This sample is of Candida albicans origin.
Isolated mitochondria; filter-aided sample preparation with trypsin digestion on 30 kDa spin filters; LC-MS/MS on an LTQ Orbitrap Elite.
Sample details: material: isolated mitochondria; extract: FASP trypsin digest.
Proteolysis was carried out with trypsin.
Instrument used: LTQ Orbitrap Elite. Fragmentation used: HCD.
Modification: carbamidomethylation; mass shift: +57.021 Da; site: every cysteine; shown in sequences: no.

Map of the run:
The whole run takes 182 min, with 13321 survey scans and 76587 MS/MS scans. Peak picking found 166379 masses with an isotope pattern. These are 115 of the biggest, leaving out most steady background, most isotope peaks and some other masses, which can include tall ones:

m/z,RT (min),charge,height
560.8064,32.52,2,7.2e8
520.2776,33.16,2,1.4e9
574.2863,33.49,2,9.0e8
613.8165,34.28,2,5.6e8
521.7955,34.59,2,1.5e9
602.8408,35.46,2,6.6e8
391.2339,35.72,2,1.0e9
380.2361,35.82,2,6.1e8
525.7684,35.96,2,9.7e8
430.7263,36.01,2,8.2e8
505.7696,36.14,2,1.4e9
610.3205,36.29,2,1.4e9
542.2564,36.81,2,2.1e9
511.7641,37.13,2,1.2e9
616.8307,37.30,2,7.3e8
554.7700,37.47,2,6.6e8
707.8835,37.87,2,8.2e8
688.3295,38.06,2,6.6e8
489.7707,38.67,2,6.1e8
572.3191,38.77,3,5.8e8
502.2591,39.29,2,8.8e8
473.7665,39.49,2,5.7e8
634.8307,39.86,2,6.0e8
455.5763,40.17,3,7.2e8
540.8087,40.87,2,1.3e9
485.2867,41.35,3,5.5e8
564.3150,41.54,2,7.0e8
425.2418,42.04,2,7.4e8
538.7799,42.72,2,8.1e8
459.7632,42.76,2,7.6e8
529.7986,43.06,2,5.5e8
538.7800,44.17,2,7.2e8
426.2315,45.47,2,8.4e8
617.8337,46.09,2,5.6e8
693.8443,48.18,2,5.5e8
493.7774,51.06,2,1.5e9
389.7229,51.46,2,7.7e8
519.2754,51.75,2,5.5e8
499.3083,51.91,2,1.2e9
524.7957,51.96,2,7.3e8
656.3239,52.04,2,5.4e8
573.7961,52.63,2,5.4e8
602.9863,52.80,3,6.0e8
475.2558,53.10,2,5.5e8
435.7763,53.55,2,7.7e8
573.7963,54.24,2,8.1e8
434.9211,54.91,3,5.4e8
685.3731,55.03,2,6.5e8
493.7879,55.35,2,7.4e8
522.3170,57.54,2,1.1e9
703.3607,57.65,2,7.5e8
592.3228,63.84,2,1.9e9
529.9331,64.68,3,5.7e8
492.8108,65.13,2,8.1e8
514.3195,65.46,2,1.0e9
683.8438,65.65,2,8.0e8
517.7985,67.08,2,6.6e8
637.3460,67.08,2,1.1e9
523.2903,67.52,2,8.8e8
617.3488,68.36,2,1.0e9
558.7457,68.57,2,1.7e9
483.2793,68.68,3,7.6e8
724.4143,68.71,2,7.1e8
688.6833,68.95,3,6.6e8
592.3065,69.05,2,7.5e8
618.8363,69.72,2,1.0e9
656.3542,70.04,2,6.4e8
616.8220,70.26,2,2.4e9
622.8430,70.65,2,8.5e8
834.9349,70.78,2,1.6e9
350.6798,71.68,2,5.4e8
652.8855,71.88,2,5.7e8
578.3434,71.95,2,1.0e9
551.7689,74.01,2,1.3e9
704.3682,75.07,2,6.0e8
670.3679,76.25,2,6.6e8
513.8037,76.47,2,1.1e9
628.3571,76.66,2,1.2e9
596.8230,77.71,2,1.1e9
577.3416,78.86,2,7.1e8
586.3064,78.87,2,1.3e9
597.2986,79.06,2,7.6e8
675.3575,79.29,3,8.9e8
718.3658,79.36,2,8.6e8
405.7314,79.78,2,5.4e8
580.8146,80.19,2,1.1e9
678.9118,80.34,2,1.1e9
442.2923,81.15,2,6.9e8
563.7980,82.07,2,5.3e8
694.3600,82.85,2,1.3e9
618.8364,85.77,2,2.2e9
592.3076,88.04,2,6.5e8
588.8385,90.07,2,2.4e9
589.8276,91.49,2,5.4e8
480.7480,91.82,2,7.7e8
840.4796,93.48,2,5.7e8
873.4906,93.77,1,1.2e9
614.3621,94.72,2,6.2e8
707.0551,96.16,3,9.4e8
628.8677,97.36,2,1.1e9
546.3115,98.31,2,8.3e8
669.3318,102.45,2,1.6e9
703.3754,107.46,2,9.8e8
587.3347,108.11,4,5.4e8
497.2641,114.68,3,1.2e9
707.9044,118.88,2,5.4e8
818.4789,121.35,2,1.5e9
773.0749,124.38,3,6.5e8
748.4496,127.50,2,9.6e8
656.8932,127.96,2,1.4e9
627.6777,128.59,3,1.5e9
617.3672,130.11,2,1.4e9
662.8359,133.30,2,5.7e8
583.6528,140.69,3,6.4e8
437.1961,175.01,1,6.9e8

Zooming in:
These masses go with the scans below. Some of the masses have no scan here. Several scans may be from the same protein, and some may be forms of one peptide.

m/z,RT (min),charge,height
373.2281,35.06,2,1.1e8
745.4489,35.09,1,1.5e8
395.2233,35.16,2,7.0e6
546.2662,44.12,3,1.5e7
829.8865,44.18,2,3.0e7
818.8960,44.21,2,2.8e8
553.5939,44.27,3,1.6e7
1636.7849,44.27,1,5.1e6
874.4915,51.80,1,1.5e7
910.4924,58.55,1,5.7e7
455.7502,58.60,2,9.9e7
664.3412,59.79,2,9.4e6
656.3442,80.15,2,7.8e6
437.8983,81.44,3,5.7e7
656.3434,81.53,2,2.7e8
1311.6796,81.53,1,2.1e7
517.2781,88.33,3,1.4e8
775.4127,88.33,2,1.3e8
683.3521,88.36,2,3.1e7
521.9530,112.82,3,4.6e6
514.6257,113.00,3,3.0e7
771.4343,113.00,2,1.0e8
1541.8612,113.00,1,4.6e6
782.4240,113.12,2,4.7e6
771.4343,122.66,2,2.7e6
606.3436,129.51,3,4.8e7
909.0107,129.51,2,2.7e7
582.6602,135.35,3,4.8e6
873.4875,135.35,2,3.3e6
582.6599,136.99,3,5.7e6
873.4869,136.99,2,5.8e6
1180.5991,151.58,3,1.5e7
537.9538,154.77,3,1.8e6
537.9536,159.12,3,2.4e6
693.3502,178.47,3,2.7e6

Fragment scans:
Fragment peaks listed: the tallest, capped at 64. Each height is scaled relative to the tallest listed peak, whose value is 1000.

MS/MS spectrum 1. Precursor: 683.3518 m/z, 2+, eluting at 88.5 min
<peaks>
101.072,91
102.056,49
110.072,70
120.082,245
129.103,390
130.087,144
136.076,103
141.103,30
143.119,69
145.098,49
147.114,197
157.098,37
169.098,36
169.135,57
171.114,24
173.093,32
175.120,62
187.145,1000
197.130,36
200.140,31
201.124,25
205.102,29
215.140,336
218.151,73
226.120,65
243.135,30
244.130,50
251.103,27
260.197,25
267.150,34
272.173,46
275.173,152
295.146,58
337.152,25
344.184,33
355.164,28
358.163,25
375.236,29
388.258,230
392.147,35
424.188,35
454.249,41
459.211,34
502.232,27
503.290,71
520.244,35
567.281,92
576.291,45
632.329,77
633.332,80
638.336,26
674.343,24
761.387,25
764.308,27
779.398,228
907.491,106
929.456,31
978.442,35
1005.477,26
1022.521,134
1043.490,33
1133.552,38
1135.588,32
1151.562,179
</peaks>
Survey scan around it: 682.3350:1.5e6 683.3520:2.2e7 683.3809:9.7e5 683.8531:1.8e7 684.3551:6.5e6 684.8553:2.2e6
Proposed peptide: TLEDKFEDLGAK (99%)
Ions assigned: y(1) = 147.114; y(2) = 218.151; y(3) = 275.173; y(4) = 388.258; y(5) = 503.290; y(6) = 632.329; y(7) = 779.398; y(8) = 907.491; y(8)²⁺ = 454.249; y(9) = 1022.521; y(10) = 1151.562; y(10)²⁺ = 576.291; b(2) = 215.140; b(3) = 344.184; b(4) = 459.211; b(8) = 978.442; y(1)-H2O = 129.103; y(1)-NH3 = 130.087; y(2)-H2O = 200.140; y(2)-NH3 = 201.124; y(7)-H2O = 761.387; y(10)-H2O = 1133.552; y(10)-H2O²⁺ = 567.281; b(2)-H2O = 197.130; a(2) = 187.145; precursor-H2O²⁺ = 674.343; int LG-CO = 143.119; int LG = 171.114; int LE = 243.135; int DK = 244.130; int LED = 358.163; int FED = 392.147; int EDKF = 520.244; immonium E = 102.056; immonium F = 120.082

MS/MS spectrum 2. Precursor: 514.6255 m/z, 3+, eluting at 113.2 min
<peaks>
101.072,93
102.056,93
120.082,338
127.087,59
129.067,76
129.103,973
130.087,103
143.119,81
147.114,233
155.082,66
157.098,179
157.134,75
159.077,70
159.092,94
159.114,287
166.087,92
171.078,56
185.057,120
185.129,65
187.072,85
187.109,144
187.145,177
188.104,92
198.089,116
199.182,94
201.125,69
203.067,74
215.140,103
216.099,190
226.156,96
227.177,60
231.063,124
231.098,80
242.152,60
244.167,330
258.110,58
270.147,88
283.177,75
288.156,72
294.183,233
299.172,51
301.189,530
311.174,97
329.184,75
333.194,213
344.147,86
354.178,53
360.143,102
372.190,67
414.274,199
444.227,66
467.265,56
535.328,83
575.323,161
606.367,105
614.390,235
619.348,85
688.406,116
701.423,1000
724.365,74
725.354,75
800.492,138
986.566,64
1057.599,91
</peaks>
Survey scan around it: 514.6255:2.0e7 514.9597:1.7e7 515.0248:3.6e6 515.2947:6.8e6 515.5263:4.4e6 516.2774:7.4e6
Proposed peptide: GVNTLADAVSVTLGPK (99%)
Ions assigned: y(1) = 147.114; y(2) = 244.167; y(3) = 301.189; y(4) = 414.274; y(6) = 614.390; y(7) = 701.423; y(8) = 800.492; y(10) = 986.566; y(11) = 1057.599; b(2) = 157.098; b(4) = 372.190; y(1)-NH3 = 130.087; y(2)-H2O = 226.156; y(3)-H2O = 283.177; b(4)-H2O = 354.178; b(5)-H2O = 467.265; b(8)-H2O = 724.365; b(8)-NH3 = 725.354; a(2) = 129.103; int GP-CO = 127.087; int GP = 155.082; int LA-CO = 157.134; int AD-CO = 159.077; int VS-CO = 159.114; int LA = 185.129; int AD = 187.072; int VS = 187.109; int TL-CO = 187.145; int NT-CO = 188.104; int NT-H2O = 198.089; int VT = 201.125; int TL = 215.140; int NT = 216.099; int ADA = 258.110; int SVT-H2O = 270.147; int SVT = 288.156; int NTL-H2O = 311.174; int NTL = 329.184

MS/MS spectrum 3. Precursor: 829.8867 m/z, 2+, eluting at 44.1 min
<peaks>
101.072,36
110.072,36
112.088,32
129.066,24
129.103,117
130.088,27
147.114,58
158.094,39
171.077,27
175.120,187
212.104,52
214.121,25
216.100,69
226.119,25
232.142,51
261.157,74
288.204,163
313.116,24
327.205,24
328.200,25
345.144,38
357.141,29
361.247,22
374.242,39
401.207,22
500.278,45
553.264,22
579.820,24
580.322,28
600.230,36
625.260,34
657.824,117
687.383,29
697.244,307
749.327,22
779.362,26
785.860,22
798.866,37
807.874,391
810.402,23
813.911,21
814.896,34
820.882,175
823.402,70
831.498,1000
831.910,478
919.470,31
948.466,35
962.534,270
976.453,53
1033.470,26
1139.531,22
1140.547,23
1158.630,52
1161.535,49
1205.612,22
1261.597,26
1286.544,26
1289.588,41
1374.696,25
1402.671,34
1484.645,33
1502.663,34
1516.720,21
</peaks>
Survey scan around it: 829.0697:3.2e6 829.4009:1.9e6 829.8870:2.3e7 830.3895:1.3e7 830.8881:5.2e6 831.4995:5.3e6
Proposed peptide: TNESAGDGTTSATVLGR and a sodium ion in place of a proton (+21.982 Da), position not fixed by the fragments (40%); alternatively something else (60%)
Ions assigned: y(1) = 175.120; y(2) = 232.142; y(10) = 962.534; y(14)²⁺ = 657.824; y(16)²⁺ = 779.362; b(2) = 216.100; b(3) = 345.144; b(7) = 697.244; b(16) = 1484.645; y(1)-NH3 = 158.094; y(3)-NH3 = 328.200; y(12)-NH3 = 1139.531; precursor-H2O²⁺ = 820.882; immonium R-NH3 = 112.088

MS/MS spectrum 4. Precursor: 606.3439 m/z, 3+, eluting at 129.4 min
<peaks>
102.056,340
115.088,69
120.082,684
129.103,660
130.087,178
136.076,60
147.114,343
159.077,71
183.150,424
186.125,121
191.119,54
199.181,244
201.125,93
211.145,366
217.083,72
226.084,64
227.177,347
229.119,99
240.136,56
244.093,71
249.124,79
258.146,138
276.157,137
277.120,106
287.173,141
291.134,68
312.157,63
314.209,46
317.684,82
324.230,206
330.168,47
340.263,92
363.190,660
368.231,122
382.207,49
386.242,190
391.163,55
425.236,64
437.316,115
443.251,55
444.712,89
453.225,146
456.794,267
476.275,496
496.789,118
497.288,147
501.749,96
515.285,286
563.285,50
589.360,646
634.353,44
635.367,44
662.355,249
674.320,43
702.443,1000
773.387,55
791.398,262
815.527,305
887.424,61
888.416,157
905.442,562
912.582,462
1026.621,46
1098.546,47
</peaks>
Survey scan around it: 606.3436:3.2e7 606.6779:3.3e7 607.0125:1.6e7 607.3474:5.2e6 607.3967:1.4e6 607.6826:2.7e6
Proposed peptide: TGKVEFENPLILLSEK (99%)
Ions assigned: y(1) = 147.114; y(2) = 276.157; y(3) = 363.190; y(4) = 476.275; y(5) = 589.360; y(6) = 702.443; y(7) = 815.527; y(8) = 912.582; y(8)²⁺ = 456.794; y(9) = 1026.621; b(2) = 159.077; b(3) = 287.173; b(4) = 386.242; b(5) = 515.285; b(5)²⁺ = 258.146; b(6) = 662.355; b(7) = 791.398; b(8) = 905.442; b(8)²⁺ = 453.225; b(9)²⁺ = 501.749; y(1)-H2O = 129.103; y(1)-NH3 = 130.087; b(4)-H2O = 368.231; b(7)-H2O = 773.387; b(8)-H2O = 887.424; b(8)-NH3 = 888.416; b(8)-NH3²⁺ = 444.712; b(10)-NH3 = 1098.546; int PL-CO = 183.150; int GK = 186.125; int LI-CO = 199.181; int LS = 201.125; int PL = 211.145; int SE = 217.083; int EN-H2O = 226.084; int LI = 227.177; int VE = 229.119; int EN = 244.093; int EF-CO = 249.124; int EF = 277.120; int LSE-H2O = 312.157; int LLS = 314.209; int PLI = 324.230; int LSE = 330.168; int LIL = 340.263; int FEN = 391.163; int PLIL = 437.316; int LLSE = 443.251; immonium E = 102.056; immonium F = 120.082

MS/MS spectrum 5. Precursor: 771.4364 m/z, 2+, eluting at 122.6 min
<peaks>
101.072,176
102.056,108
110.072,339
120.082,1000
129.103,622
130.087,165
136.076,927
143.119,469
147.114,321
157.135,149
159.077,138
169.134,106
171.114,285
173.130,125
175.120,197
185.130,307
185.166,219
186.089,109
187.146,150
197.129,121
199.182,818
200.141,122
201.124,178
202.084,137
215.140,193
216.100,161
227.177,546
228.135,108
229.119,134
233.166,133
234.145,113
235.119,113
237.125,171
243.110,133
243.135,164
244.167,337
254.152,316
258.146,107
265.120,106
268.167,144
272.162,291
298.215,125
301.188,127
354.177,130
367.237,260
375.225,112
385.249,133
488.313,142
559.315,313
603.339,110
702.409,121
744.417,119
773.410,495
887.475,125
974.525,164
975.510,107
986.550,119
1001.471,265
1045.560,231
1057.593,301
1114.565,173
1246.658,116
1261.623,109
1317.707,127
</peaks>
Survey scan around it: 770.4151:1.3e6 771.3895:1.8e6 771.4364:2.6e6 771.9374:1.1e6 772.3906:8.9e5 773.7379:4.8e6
Same neutral mass as scan 2, in a different charge state, but 9 min later. The peaks in common include scan 2's y(1), y(2), y(3), y(10) and y(11).
Proposed peptide: GVNTLADAVSVTLGPK (90%)
Ions assigned: y(1) = 147.114; y(2) = 244.167; y(3) = 301.188; y(10) = 986.550; y(11) = 1057.593; y(1)-NH3 = 130.087; b(4)-H2O = 354.177; a(2) = 129.103

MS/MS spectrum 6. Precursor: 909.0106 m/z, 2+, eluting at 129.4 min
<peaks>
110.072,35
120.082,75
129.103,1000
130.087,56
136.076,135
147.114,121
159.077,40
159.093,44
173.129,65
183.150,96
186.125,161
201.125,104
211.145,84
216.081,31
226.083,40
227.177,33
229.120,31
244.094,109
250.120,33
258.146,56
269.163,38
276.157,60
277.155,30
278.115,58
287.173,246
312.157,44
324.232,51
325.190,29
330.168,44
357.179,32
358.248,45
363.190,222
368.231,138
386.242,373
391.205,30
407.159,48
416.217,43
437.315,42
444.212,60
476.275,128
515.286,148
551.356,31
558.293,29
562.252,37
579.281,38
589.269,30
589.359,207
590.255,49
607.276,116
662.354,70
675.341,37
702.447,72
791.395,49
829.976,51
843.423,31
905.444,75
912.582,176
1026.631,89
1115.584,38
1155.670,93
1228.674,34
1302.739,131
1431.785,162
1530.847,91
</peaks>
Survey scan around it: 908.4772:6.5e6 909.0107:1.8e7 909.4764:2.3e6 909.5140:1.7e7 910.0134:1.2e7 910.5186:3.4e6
Same neutral mass as scan 4, at another charge and at about the same time. The peaks in common include that scan's y(1), y(2), y(3), y(4), y(5), y(6), y(8) and y(9).
Proposed peptide: TGKVEFENPLILLSEK (99%)
Ions assigned: y(1) = 147.114; y(2) = 276.157; y(3) = 363.190; y(4) = 476.275; y(5) = 589.359; y(6) = 702.447; y(8) = 912.582; y(9) = 1026.631; y(10) = 1155.670; y(11) = 1302.739; y(12) = 1431.785; y(13) = 1530.847; y(14)²⁺ = 829.976; b(2) = 159.077; b(3) = 287.173; b(4) = 386.242; b(5) = 515.286; b(6) = 662.354; b(7) = 791.395; b(8) = 905.444; b(10) = 1115.584; b(10)²⁺ = 558.293; b(11) = 1228.674; y(1)-H2O = 129.103; y(1)-NH3 = 130.087; y(2)-H2O = 258.146; b(3)-H2O = 269.163; b(4)-H2O = 368.231; a(4) = 358.248; int LS-CO = 173.129; int PL-CO = 183.150; int GK = 186.125; int LS = 201.125; int PL = 211.145; int EN-H2O = 226.083; int LI = 227.177; int VE = 229.120; int EN = 244.094; int LSE-H2O = 312.157; int PLI = 324.232; int NPL = 325.190; int LSE = 330.168; int PLIL = 437.315; immonium F = 120.082

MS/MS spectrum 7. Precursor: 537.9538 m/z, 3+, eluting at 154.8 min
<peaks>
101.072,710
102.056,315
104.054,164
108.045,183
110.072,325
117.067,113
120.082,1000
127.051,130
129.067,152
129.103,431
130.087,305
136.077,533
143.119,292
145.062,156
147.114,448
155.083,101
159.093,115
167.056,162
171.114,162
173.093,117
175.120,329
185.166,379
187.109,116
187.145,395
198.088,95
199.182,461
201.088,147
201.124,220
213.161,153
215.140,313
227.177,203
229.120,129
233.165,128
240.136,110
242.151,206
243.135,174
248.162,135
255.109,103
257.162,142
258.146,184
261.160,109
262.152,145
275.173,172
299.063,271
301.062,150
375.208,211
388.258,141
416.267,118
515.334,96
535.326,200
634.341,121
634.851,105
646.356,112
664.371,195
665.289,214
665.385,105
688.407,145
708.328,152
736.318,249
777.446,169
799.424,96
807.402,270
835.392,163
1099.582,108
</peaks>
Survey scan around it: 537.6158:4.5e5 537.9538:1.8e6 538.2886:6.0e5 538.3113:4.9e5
Proposed peptide: GSQAAVEAVIEFLQK with a sodium ion in place of a proton (+21.982 Da); the site is not settled (90%)
Ions assigned: y(1) = 147.114; y(2) = 275.173; y(3) = 388.258; y(4) = 535.326; y(5) = 664.371; y(6) = 777.446; y(11)²⁺ = 634.851; b(2) = 145.062; b(7) = 665.289; b(9) = 835.392; y(1)-H2O = 129.103; y(1)-NH3 = 130.087; y(2)-H2O = 257.162; y(2)-NH3 = 258.146; y(5)-H2O = 646.356; b(2)-H2O = 127.051; b(3)-H2O = 255.109; a(2) = 117.067; a(9) = 807.402; int AAV = 242.151; immonium Q = 101.072; immonium E = 102.056; immonium F = 120.082

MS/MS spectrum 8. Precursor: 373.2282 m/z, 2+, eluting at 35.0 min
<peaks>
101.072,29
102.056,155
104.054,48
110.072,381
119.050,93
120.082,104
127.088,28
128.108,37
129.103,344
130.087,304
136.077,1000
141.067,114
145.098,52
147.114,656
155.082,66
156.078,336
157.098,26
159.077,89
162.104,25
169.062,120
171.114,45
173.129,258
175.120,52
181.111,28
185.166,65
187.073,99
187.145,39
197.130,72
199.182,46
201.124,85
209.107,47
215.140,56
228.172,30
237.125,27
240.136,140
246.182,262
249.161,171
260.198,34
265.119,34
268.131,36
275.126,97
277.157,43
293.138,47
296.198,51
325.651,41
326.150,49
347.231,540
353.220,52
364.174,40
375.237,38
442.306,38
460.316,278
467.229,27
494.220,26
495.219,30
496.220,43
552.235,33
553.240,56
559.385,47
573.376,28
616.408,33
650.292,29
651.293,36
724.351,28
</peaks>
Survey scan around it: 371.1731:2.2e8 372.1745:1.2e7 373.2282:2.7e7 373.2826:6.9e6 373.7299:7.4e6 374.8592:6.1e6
Proposed peptide: EGVITVK (99%)
Ions assigned: y(1) = 147.114; y(2) = 246.182; y(3) = 347.231; y(4) = 460.316; y(5) = 559.385; y(6) = 616.408; b(2) = 187.073; y(1)-H2O = 129.103; y(1)-NH3 = 130.087; y(2)-H2O = 228.172; y(4)-H2O = 442.306; b(2)-H2O = 169.062; b(3)-H2O = 268.131; a(1) = 102.056; a(2) = 159.077

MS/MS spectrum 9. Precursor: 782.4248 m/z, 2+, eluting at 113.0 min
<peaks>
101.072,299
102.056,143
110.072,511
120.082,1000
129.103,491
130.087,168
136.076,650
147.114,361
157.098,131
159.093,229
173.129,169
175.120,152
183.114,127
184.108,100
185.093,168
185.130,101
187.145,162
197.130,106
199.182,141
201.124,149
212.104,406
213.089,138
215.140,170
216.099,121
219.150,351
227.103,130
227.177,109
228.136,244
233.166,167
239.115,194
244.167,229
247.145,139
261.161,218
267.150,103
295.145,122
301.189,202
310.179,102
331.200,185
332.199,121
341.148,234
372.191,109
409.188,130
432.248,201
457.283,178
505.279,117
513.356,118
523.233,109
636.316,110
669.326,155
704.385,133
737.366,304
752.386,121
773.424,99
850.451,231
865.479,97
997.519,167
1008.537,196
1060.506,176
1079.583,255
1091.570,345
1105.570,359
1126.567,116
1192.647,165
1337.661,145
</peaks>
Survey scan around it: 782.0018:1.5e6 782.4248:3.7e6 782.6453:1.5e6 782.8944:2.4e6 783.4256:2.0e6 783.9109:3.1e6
Proposed peptide: GVNTLADAVSVTLGPK with a sodium ion in place of a proton (+21.982 Da); the site is not settled (40%); alternatively something else (60%)
Ions assigned: y(1) = 147.114; y(2) = 244.167; y(3) = 301.189; y(10) = 1008.537; y(11) = 1079.583; y(12) = 1192.647; y(14)²⁺ = 704.385; b(2) = 157.098; b(4) = 372.191; y(1)-NH3 = 130.087; a(2) = 129.103; precursor-H2O²⁺ = 773.424

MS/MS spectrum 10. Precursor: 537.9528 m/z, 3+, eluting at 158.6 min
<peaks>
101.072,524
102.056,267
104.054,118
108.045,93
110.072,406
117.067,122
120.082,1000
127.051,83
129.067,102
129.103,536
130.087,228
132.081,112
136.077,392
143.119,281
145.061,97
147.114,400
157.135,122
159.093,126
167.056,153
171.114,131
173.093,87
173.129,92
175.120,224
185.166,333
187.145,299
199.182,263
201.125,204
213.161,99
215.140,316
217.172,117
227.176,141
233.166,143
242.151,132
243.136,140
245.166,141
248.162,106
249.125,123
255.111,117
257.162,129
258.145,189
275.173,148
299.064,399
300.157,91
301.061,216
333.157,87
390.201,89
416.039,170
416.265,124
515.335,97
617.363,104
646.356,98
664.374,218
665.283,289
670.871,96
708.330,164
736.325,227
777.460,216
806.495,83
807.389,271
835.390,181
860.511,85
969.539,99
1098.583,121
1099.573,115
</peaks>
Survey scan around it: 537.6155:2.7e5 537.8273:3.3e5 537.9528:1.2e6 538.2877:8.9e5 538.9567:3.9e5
The same precursor as scan 7, but 4 min later. Recurring here: that scan's b(2), b(7), b(9), y(1), y(2), y(5) and y(6).
Proposed peptide: GSQAAVEAVIEFLQK and a sodium ion in place of a proton (+21.982 Da), position not fixed by the fragments (90%)
Ions assigned: y(1) = 147.114; y(2) = 275.173; y(5) = 664.374; y(6) = 777.460; y(9) = 1098.583; b(2) = 145.061; b(7) = 665.283; b(8) = 736.325; b(9) = 835.390; y(1)-H2O = 129.103; y(1)-NH3 = 130.087; y(2)-H2O = 257.162; y(2)-NH3 = 258.145; y(5)-H2O = 646.356; b(2)-H2O = 127.051; b(3)-H2O = 255.111; a(2) = 117.067; a(8) = 708.330; int AAV = 242.151; int IEF = 390.201; immonium Q = 101.072; immonium E = 102.056; immonium F = 120.082

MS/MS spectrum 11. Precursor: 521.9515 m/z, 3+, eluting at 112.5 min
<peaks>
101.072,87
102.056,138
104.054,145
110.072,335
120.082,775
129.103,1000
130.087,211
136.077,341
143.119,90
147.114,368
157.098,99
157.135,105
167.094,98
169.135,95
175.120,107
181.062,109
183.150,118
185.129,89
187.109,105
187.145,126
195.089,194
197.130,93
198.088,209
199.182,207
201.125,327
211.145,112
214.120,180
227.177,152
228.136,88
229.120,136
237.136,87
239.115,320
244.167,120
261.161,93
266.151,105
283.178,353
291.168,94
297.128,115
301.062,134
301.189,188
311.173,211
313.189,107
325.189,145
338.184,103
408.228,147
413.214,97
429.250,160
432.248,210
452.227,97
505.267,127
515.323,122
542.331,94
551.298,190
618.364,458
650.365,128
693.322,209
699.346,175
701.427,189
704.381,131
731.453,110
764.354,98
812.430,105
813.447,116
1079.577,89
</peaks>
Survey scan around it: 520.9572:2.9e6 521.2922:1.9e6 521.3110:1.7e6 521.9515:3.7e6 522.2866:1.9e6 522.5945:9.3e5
Against scan 5, this peptide measures about 21.97 Da heavier. Recurring here: that scan's y(1), y(2) and y(3). Shifted by that mass: scan 5's y(11) to 1079.577.
Proposed peptide: GVNTLADAVSVTLGPK plus a sodium ion in place of a proton (+21.982 Da), site not determined (90%)
Ions assigned: y(1) = 147.114; y(2) = 244.167; y(3) = 301.189; y(5) = 515.323; y(7) = 701.427; y(11) = 1079.577; y(14)²⁺ = 704.381; b(2) = 157.098; b(7) = 693.322; b(8) = 764.354; y(1)-NH3 = 130.087; y(3)-H2O = 283.178; a(2) = 129.103

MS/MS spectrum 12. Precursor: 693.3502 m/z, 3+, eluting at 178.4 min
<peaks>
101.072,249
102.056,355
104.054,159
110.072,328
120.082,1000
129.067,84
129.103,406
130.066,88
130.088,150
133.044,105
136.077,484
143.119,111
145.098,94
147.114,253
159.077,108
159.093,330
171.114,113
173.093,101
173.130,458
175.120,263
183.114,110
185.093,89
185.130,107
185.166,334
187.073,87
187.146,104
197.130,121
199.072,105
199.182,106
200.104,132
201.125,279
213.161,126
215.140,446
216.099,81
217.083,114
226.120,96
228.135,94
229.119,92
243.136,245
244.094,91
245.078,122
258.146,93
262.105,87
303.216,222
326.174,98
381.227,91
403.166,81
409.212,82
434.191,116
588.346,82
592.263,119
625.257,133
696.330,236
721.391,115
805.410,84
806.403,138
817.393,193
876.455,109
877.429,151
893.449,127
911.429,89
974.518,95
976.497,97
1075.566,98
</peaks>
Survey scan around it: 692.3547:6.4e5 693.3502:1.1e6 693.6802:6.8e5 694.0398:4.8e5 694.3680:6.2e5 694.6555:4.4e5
Proposed peptide: EITTSEEIAQVATISAN(+0.98)GDK (85%); alternatively something else (15%)
Ions assigned: y(1) = 147.114; y(4) = 434.191; y(6) = 592.263; y(8) = 806.403; y(9) = 877.429; y(10) = 976.497; y(16)²⁺ = 817.393; b(2) = 243.136; y(1)-H2O = 129.103; y(1)-NH3 = 130.088; b(3)-H2O = 326.174; a(1) = 102.056; a(2) = 215.140; int AN(+0.98)G = 244.094; immonium Q = 101.072

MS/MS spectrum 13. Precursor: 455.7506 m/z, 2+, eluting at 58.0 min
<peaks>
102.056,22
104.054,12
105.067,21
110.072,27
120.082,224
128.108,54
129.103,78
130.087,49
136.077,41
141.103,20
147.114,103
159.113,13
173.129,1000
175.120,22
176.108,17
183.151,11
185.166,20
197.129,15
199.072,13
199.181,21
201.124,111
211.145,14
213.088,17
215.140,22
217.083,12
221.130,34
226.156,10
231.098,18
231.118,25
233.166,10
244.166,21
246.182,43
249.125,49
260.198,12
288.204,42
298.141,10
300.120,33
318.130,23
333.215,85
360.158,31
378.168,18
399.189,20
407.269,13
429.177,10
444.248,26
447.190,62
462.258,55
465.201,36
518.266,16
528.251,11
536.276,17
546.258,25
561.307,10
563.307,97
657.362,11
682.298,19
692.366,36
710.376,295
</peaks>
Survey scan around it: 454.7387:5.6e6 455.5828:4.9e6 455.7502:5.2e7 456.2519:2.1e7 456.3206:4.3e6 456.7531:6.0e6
Proposed peptide: SIFTESVK (99%)
Ions assigned: y(1) = 147.114; y(2) = 246.182; y(3) = 333.215; y(4) = 462.258; y(5) = 563.307; y(6) = 710.376; b(2) = 201.124; y(1)-H2O = 129.103; y(1)-NH3 = 130.087; y(4)-H2O = 444.248; y(6)-H2O = 692.366; a(2) = 173.129; int ES-H2O = 199.072; int TE-H2O = 213.088; int ES = 217.083; int FT-CO = 221.130; int TE = 231.098; int FT = 249.125; int TES-H2O = 300.120; int TES = 318.130; int FTE-H2O = 360.158; int FTE = 378.168; int FTES = 465.201; immonium E = 102.056; immonium F = 120.082

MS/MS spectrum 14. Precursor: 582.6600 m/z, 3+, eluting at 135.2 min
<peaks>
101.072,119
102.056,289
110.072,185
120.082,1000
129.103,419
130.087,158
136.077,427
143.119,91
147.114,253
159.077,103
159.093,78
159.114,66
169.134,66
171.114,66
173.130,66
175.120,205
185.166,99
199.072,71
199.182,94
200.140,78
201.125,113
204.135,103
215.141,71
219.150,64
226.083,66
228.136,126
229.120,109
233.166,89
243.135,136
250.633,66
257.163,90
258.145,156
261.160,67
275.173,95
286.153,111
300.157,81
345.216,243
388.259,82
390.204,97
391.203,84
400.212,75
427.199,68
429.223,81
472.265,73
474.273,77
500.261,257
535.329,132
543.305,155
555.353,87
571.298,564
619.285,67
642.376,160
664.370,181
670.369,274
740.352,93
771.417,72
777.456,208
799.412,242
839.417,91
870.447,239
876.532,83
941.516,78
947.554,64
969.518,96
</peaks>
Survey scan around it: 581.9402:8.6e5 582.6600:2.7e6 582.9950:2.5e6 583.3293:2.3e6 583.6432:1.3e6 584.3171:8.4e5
Against scan 7, this peptide measures about 134.12 Da heavier. The peaks in common include scan 7's y(1), y(2), y(3), y(4), y(5) and y(6). Shifted by that mass: scan 7's b(7) to 799.412 (b(8) here), b(9) to 969.518 (b(10) here).
Proposed peptide: RGSQAAVEAVIEFLQK (99%)
Ions assigned: y(1) = 147.114; y(2) = 275.173; y(3) = 388.259; y(4) = 535.329; y(5) = 664.370; y(6) = 777.456; y(7) = 876.532; y(8) = 947.554; b(4) = 429.223; b(5) = 500.261; b(5)²⁺ = 250.633; b(6) = 571.298; b(6)²⁺ = 286.153; b(7) = 670.369; b(8) = 799.412; b(8)²⁺ = 400.212; b(9) = 870.447; b(10) = 969.518; y(1)-H2O = 129.103; y(1)-NH3 = 130.087; y(2)-H2O = 257.163; y(2)-NH3 = 258.145; b(8)-H2O²⁺ = 391.203; a(5) = 472.265; a(6) = 543.305; a(7) = 642.376; a(8) = 771.417; int AV-CO = 143.119; int AV = 171.114; int VE-CO = 201.125; int IE-CO = 215.141; int VE = 229.120; int FL-CO = 233.166; int IE = 243.135; int FL = 261.160; int AVE = 300.157; int IEF = 390.204; immonium Q = 101.072; immonium E = 102.056; immonium F = 120.082

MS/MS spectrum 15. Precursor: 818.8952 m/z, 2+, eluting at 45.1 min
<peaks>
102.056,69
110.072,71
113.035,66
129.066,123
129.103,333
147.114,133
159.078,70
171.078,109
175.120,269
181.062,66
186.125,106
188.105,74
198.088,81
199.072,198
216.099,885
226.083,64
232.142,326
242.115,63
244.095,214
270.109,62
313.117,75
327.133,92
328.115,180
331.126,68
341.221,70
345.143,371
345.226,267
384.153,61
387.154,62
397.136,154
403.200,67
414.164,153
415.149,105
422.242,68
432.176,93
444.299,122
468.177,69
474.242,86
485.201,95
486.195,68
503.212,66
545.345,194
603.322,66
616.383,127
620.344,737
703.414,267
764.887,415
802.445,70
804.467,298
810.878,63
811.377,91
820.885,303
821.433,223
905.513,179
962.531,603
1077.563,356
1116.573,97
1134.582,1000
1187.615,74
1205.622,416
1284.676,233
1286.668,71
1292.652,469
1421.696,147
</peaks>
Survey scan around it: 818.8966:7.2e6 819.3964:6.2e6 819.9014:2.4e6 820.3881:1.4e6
Proposed peptide: TNESAGDGTTSATVLGR (99%)
Ions assigned: y(1) = 175.120; y(2) = 232.142; y(3) = 345.226; y(4) = 444.299; y(5) = 545.345; y(6) = 616.383; y(7) = 703.414; y(8) = 804.467; y(9) = 905.513; y(10) = 962.531; y(11) = 1077.563; y(12) = 1134.582; y(13) = 1205.622; y(14) = 1292.652; y(15) = 1421.696; b(2) = 216.099; b(3) = 345.143; b(4) = 432.176; b(5) = 503.212; y(12)-H2O = 1116.573; y(13)-H2O = 1187.615; b(2)-H2O = 198.088; b(2)-NH3 = 199.072; b(3)-H2O = 327.133; b(3)-NH3 = 328.115; b(4)-H2O = 414.164; b(4)-NH3 = 415.149; b(5)-H2O = 485.201; a(2) = 188.105; int AG = 129.066; int SA = 159.078; int NE-H2O = 226.083; int NE = 244.095; int NES-H2O = 313.117; int NES = 331.126; immonium E = 102.056

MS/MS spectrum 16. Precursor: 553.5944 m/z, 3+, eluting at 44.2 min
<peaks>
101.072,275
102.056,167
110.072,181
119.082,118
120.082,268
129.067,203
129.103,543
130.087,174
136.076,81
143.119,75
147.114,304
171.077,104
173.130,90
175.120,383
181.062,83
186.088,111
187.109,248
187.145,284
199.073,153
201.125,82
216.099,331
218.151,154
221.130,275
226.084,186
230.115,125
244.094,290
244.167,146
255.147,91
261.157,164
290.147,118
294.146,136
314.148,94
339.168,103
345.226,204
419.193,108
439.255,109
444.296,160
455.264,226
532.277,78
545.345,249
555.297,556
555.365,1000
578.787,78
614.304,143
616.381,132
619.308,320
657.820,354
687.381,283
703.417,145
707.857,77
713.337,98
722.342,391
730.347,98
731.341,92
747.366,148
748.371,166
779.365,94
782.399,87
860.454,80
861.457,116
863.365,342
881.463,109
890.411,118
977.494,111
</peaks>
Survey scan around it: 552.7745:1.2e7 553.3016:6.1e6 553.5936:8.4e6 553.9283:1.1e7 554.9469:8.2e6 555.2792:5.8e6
Relative to scan 15, this peptide measures about 21.99 Da heavier. The peaks in common include scan 15's b(2), y(1), y(3), y(4), y(5), y(6) and y(7).
Proposed peptide: TNESAGDGTTSATVLGR plus a sodium ion in place of a proton (+21.982 Da), site not determined (90%)
Ions assigned: y(1) = 175.120; y(3) = 345.226; y(4) = 444.296; y(5) = 545.345; y(6) = 616.381; y(7) = 703.417; y(12)²⁺ = 578.787; y(13)²⁺ = 614.304; y(14)²⁺ = 657.820; y(15)²⁺ = 722.342; y(16)²⁺ = 779.365; b(2) = 216.099; y(15)-H2O²⁺ = 713.337; b(2)-NH3 = 199.073; immonium E = 102.056

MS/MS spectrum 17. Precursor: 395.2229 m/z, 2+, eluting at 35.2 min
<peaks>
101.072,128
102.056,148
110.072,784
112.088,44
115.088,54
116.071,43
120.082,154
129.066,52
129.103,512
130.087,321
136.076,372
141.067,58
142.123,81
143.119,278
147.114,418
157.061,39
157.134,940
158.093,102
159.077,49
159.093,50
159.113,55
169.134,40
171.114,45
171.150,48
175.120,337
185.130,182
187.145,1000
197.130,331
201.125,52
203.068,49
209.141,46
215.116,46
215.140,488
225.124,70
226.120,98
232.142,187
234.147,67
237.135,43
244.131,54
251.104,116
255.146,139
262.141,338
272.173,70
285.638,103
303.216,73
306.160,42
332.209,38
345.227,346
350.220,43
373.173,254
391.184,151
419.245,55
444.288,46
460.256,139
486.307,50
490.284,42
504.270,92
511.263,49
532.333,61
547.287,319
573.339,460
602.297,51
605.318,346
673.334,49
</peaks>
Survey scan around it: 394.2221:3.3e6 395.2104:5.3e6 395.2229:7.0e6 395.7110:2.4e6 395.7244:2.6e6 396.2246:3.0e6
Proposed peptide: AITLEDK (90%)
Ions assigned: y(1) = 147.114; y(2) = 262.141; y(3) = 391.184; y(4) = 504.270; y(5) = 605.318; b(2) = 185.130; y(1)-H2O = 129.103; y(1)-NH3 = 130.087; y(2)-H2O = 244.131; y(3)-H2O = 373.173; a(2) = 157.134; immonium E = 102.056

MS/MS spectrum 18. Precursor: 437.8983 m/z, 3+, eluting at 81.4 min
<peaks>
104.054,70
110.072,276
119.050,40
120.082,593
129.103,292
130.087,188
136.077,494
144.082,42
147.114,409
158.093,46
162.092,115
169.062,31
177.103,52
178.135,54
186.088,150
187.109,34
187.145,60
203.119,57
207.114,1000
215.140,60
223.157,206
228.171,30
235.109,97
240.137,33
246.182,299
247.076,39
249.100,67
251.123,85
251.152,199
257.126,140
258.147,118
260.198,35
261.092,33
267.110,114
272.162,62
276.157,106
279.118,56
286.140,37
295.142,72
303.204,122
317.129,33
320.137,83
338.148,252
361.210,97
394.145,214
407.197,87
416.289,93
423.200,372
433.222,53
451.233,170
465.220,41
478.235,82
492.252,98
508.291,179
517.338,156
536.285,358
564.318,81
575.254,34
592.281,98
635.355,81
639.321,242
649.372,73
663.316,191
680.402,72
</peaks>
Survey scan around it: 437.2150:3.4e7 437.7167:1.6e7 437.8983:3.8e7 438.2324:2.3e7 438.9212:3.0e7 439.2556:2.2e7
Proposed peptide: HIGDLLANAMEK (99%)
Ions assigned: y(1) = 147.114; y(2) = 276.157; y(3) = 407.197; y(4) = 478.235; y(5) = 592.281; y(6) = 663.316; b(2) = 251.152; b(4) = 423.200; b(5) = 536.285; b(6) = 649.372; y(1)-H2O = 129.103; y(1)-NH3 = 130.087; y(2)-H2O = 258.147; y(5)-NH3 = 575.254; a(2) = 223.157; a(5) = 508.291; int ANA = 257.126; int IGD = 286.140; int NAM = 317.129; immonium M = 104.054; immonium H = 110.072

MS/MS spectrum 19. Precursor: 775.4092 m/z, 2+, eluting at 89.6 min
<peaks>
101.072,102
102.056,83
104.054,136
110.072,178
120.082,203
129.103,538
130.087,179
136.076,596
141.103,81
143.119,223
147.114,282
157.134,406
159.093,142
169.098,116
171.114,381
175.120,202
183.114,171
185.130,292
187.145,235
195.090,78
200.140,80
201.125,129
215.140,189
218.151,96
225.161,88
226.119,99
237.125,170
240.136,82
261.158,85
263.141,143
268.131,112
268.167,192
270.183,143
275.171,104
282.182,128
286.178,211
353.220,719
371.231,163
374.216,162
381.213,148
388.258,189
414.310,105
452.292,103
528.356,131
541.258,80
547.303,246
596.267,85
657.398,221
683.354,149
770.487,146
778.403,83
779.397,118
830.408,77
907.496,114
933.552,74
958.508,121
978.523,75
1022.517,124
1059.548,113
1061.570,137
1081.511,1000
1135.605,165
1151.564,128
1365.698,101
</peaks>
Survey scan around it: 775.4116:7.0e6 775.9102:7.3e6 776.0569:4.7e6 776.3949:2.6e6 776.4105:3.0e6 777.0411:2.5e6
Relative to scan 1, the neutral mass is about 184.11 Da heavier. The two peak together, so the shorter may have broken off the longer in the ion source. Recurring here: scan 1's y(1), y(2), y(3), y(4), y(7), y(8), y(9) and y(10).
Proposed peptide: AITLEDKFEDLGAK (90%)
Ions assigned: y(1) = 147.114; y(2) = 218.151; y(3) = 275.171; y(4) = 388.258; y(7) = 779.397; y(8) = 907.496; y(9) = 1022.517; y(10) = 1151.564; y(12) = 1365.698; y(12)²⁺ = 683.354; b(2) = 185.130; b(3) = 286.178; y(1)-H2O = 129.103; y(1)-NH3 = 130.087; y(2)-H2O = 200.140; y(2)-NH3 = 201.125; y(4)-NH3 = 371.231; b(3)-H2O = 268.167; a(2) = 157.134; immonium E = 102.056; immonium F = 120.082

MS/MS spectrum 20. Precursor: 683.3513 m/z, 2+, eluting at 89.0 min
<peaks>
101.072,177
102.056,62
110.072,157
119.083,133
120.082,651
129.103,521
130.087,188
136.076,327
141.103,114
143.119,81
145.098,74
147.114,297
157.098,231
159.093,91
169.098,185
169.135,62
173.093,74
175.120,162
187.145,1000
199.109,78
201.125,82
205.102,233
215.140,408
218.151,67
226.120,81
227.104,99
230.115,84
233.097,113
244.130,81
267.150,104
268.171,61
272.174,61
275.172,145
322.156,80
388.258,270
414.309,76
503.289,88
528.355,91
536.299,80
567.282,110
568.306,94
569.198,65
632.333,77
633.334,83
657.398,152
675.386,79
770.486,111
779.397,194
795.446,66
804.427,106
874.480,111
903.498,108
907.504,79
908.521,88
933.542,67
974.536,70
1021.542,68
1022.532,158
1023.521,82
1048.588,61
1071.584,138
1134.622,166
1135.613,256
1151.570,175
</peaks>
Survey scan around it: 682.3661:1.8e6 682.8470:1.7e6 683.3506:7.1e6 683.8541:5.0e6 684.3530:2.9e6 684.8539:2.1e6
Same precursor as scan 1. Shared peaks include scan 1's y(3), y(4), y(5), y(6), y(7), y(8), y(9) and y(10).
Proposed peptide: TLEDKFEDLGAK (99%)
Ions assigned: y(1) = 147.114; y(2) = 218.151; y(3) = 275.172; y(4) = 388.258; y(5) = 503.289; y(6) = 632.333; y(7) = 779.397; y(8) = 907.504; y(9) = 1022.532; y(10) = 1151.570; b(2) = 215.140; y(1)-H2O = 129.103; y(1)-NH3 = 130.087; y(2)-NH3 = 201.125; y(10)-H2O²⁺ = 567.282; a(2) = 187.145; int DK = 244.130; immonium E = 102.056; immonium F = 120.082

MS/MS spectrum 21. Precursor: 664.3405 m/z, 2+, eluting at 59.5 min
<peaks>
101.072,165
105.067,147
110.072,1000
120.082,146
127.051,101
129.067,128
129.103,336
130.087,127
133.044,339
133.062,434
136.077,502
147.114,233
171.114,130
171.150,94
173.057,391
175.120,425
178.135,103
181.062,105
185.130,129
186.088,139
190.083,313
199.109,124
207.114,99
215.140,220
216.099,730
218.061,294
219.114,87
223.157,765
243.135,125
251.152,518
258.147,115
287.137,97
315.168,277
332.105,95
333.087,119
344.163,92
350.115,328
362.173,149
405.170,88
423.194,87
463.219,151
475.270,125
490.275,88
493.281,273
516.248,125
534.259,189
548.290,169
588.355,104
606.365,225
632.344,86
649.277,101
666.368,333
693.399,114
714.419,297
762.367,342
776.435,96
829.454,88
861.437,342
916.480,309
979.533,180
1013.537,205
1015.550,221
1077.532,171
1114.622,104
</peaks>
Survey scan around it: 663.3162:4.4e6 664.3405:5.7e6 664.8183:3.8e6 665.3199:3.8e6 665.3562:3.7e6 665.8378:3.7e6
Compared with scan 18, this peptide measures about 15.99 Da heavier. The peaks in common include scan 18's b(2), b(4) and y(1).
Proposed peptide: HIGDLLANAM(+15.99)EK (90%)
Ions assigned: y(1) = 147.114; y(10) = 1077.532; b(2) = 251.152; b(4) = 423.194; y(1)-H2O = 129.103; y(1)-NH3 = 130.087; y(2)-H2O = 258.147; a(2) = 223.157; immonium H = 110.072

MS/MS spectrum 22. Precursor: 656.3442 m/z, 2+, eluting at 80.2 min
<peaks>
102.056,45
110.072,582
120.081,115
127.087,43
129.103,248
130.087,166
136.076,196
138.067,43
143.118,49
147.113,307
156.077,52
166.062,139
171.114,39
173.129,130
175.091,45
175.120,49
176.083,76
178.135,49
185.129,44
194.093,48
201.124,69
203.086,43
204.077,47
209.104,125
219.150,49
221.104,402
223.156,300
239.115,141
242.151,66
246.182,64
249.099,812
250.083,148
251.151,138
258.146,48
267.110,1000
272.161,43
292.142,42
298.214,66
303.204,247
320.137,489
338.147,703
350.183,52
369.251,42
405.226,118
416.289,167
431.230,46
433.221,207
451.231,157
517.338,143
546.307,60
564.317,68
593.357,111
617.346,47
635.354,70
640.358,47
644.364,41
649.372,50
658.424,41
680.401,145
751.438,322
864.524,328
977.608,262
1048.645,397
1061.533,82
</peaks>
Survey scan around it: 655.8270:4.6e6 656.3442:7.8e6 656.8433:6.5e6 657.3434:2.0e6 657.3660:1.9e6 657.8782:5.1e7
Same neutral mass as scan 18, in a different charge state. The peaks in common include that scan's b(2), b(6) and y(1).
Proposed peptide: HIGDLLANAMEK (90%)
Ions assigned: y(1) = 147.113; y(10) = 1061.533; b(2) = 251.151; b(6) = 649.372; y(1)-H2O = 129.103; y(1)-NH3 = 130.087; y(2)-H2O = 258.146; a(2) = 223.156; immonium E = 102.056; immonium H = 110.072

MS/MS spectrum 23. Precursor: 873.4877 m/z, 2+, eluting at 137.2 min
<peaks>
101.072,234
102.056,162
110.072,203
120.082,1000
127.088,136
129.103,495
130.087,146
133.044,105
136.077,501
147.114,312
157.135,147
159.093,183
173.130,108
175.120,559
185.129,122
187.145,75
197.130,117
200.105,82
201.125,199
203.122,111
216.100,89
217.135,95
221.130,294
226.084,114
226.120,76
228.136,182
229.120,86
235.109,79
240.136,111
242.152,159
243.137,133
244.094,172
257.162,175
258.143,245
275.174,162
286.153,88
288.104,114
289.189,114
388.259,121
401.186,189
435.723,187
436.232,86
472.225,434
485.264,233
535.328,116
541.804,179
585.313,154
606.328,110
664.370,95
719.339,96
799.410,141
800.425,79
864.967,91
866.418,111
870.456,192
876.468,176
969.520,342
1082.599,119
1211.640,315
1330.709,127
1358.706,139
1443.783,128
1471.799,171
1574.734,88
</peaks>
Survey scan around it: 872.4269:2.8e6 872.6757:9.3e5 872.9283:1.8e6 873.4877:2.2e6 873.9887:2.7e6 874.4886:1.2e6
Same neutral mass as scan 14, at another charge, but 2 min later. Shared peaks include that scan's b(8), b(9), b(10), y(1), y(2), y(3), y(4) and y(5).
Proposed peptide: RGSQAAVEAVIEFLQK (99%)
Ions assigned: y(1) = 147.114; y(2) = 275.174; y(3) = 388.259; y(4) = 535.328; y(5) = 664.370; b(8) = 799.410; b(9) = 870.456; b(9)²⁺ = 435.723; b(10) = 969.520; b(10)²⁺ = 485.264; b(11) = 1082.599; b(11)²⁺ = 541.804; b(12) = 1211.640; b(12)²⁺ = 606.328; b(13) = 1358.706; b(14) = 1471.799; b(15)²⁺ = 800.425; y(1)-H2O = 129.103; y(1)-NH3 = 130.087; y(2)-H2O = 257.162; y(2)-NH3 = 258.143; precursor-NH3²⁺ = 864.967; int AAV = 242.152; immonium Q = 101.072; immonium E = 102.056; immonium F = 120.082

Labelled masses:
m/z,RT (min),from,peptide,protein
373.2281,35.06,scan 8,EGVITVK,HSP60
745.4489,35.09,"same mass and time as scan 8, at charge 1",EGVITVK,HSP60
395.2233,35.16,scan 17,AITLEDK,HSP60
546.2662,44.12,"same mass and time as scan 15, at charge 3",TNESAGDGTTSATVLGR,HSP60
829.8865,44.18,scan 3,"TNESAGDGTTSATVLGR and a sodium ion in place of a proton (+21.982 Da), position not fixed by the fragments (only a guess)","HSP60, if the peptide is right"
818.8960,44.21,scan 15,TNESAGDGTTSATVLGR,HSP60
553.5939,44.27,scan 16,TNESAGDGTTSATVLGR with a sodium ion in place of a proton (+21.982 Da) (unlocalised),HSP60
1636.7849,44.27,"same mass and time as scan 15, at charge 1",TNESAGDGTTSATVLGR,HSP60
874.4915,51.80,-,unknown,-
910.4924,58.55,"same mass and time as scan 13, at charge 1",SIFTESVK,HSP60
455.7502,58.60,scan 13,SIFTESVK,HSP60
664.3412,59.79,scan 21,HIGDLLANAM(+15.99)EK,HSP60
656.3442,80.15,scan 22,HIGDLLANAMEK,HSP60
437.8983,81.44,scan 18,HIGDLLANAMEK,HSP60
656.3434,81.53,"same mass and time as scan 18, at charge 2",HIGDLLANAMEK,HSP60
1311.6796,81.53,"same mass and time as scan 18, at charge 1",HIGDLLANAMEK,HSP60
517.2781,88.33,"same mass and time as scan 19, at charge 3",AITLEDKFEDLGAK,HSP60
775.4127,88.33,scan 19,AITLEDKFEDLGAK,HSP60
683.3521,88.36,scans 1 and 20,TLEDKFEDLGAK,HSP60
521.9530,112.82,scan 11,"GVNTLADAVSVTLGPK plus a sodium ion in place of a proton (+21.982 Da), site not determined",HSP60
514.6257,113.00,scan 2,GVNTLADAVSVTLGPK,HSP60
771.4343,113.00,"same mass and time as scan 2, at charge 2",GVNTLADAVSVTLGPK,HSP60
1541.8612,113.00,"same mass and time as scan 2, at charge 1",GVNTLADAVSVTLGPK,HSP60
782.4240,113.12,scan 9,GVNTLADAVSVTLGPK with a sodium ion in place of a proton (+21.982 Da) (unlocalised) (only a guess),"HSP60, if the peptide is right"
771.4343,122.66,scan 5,GVNTLADAVSVTLGPK,HSP60
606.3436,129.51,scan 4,TGKVEFENPLILLSEK,HSP60
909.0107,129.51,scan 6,TGKVEFENPLILLSEK,HSP60
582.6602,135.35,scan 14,RGSQAAVEAVIEFLQK,HSP60
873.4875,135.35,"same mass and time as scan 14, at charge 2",RGSQAAVEAVIEFLQK,HSP60
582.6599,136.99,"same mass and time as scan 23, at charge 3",RGSQAAVEAVIEFLQK,HSP60
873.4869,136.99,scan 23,RGSQAAVEAVIEFLQK,HSP60
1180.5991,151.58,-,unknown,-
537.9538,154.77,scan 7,GSQAAVEAVIEFLQK with a sodium ion in place of a proton (+21.982 Da); the site is not settled,HSP60
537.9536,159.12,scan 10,"GSQAAVEAVIEFLQK and a sodium ion in place of a proton (+21.982 Da), position not fixed by the fragments",HSP60
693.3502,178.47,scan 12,EITTSEEIAQVATISAN(+0.98)GDK,HSP60

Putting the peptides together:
- Scans 1, 2, 4, 5, 6, 7, 8, 10, 11, 12, 13, 14, 15, 16, 17, 18, 19, 20, 21, 22 and 23: 12 peptides of Heat shock protein 60, mitochondrial (HSP60, O74261). These scans cover residues 35-50, 75-88, 97-121, 134-149, 153-184, 188-194 and 226-241 of its 566 residues. Scans 3 and 9 may belong here too.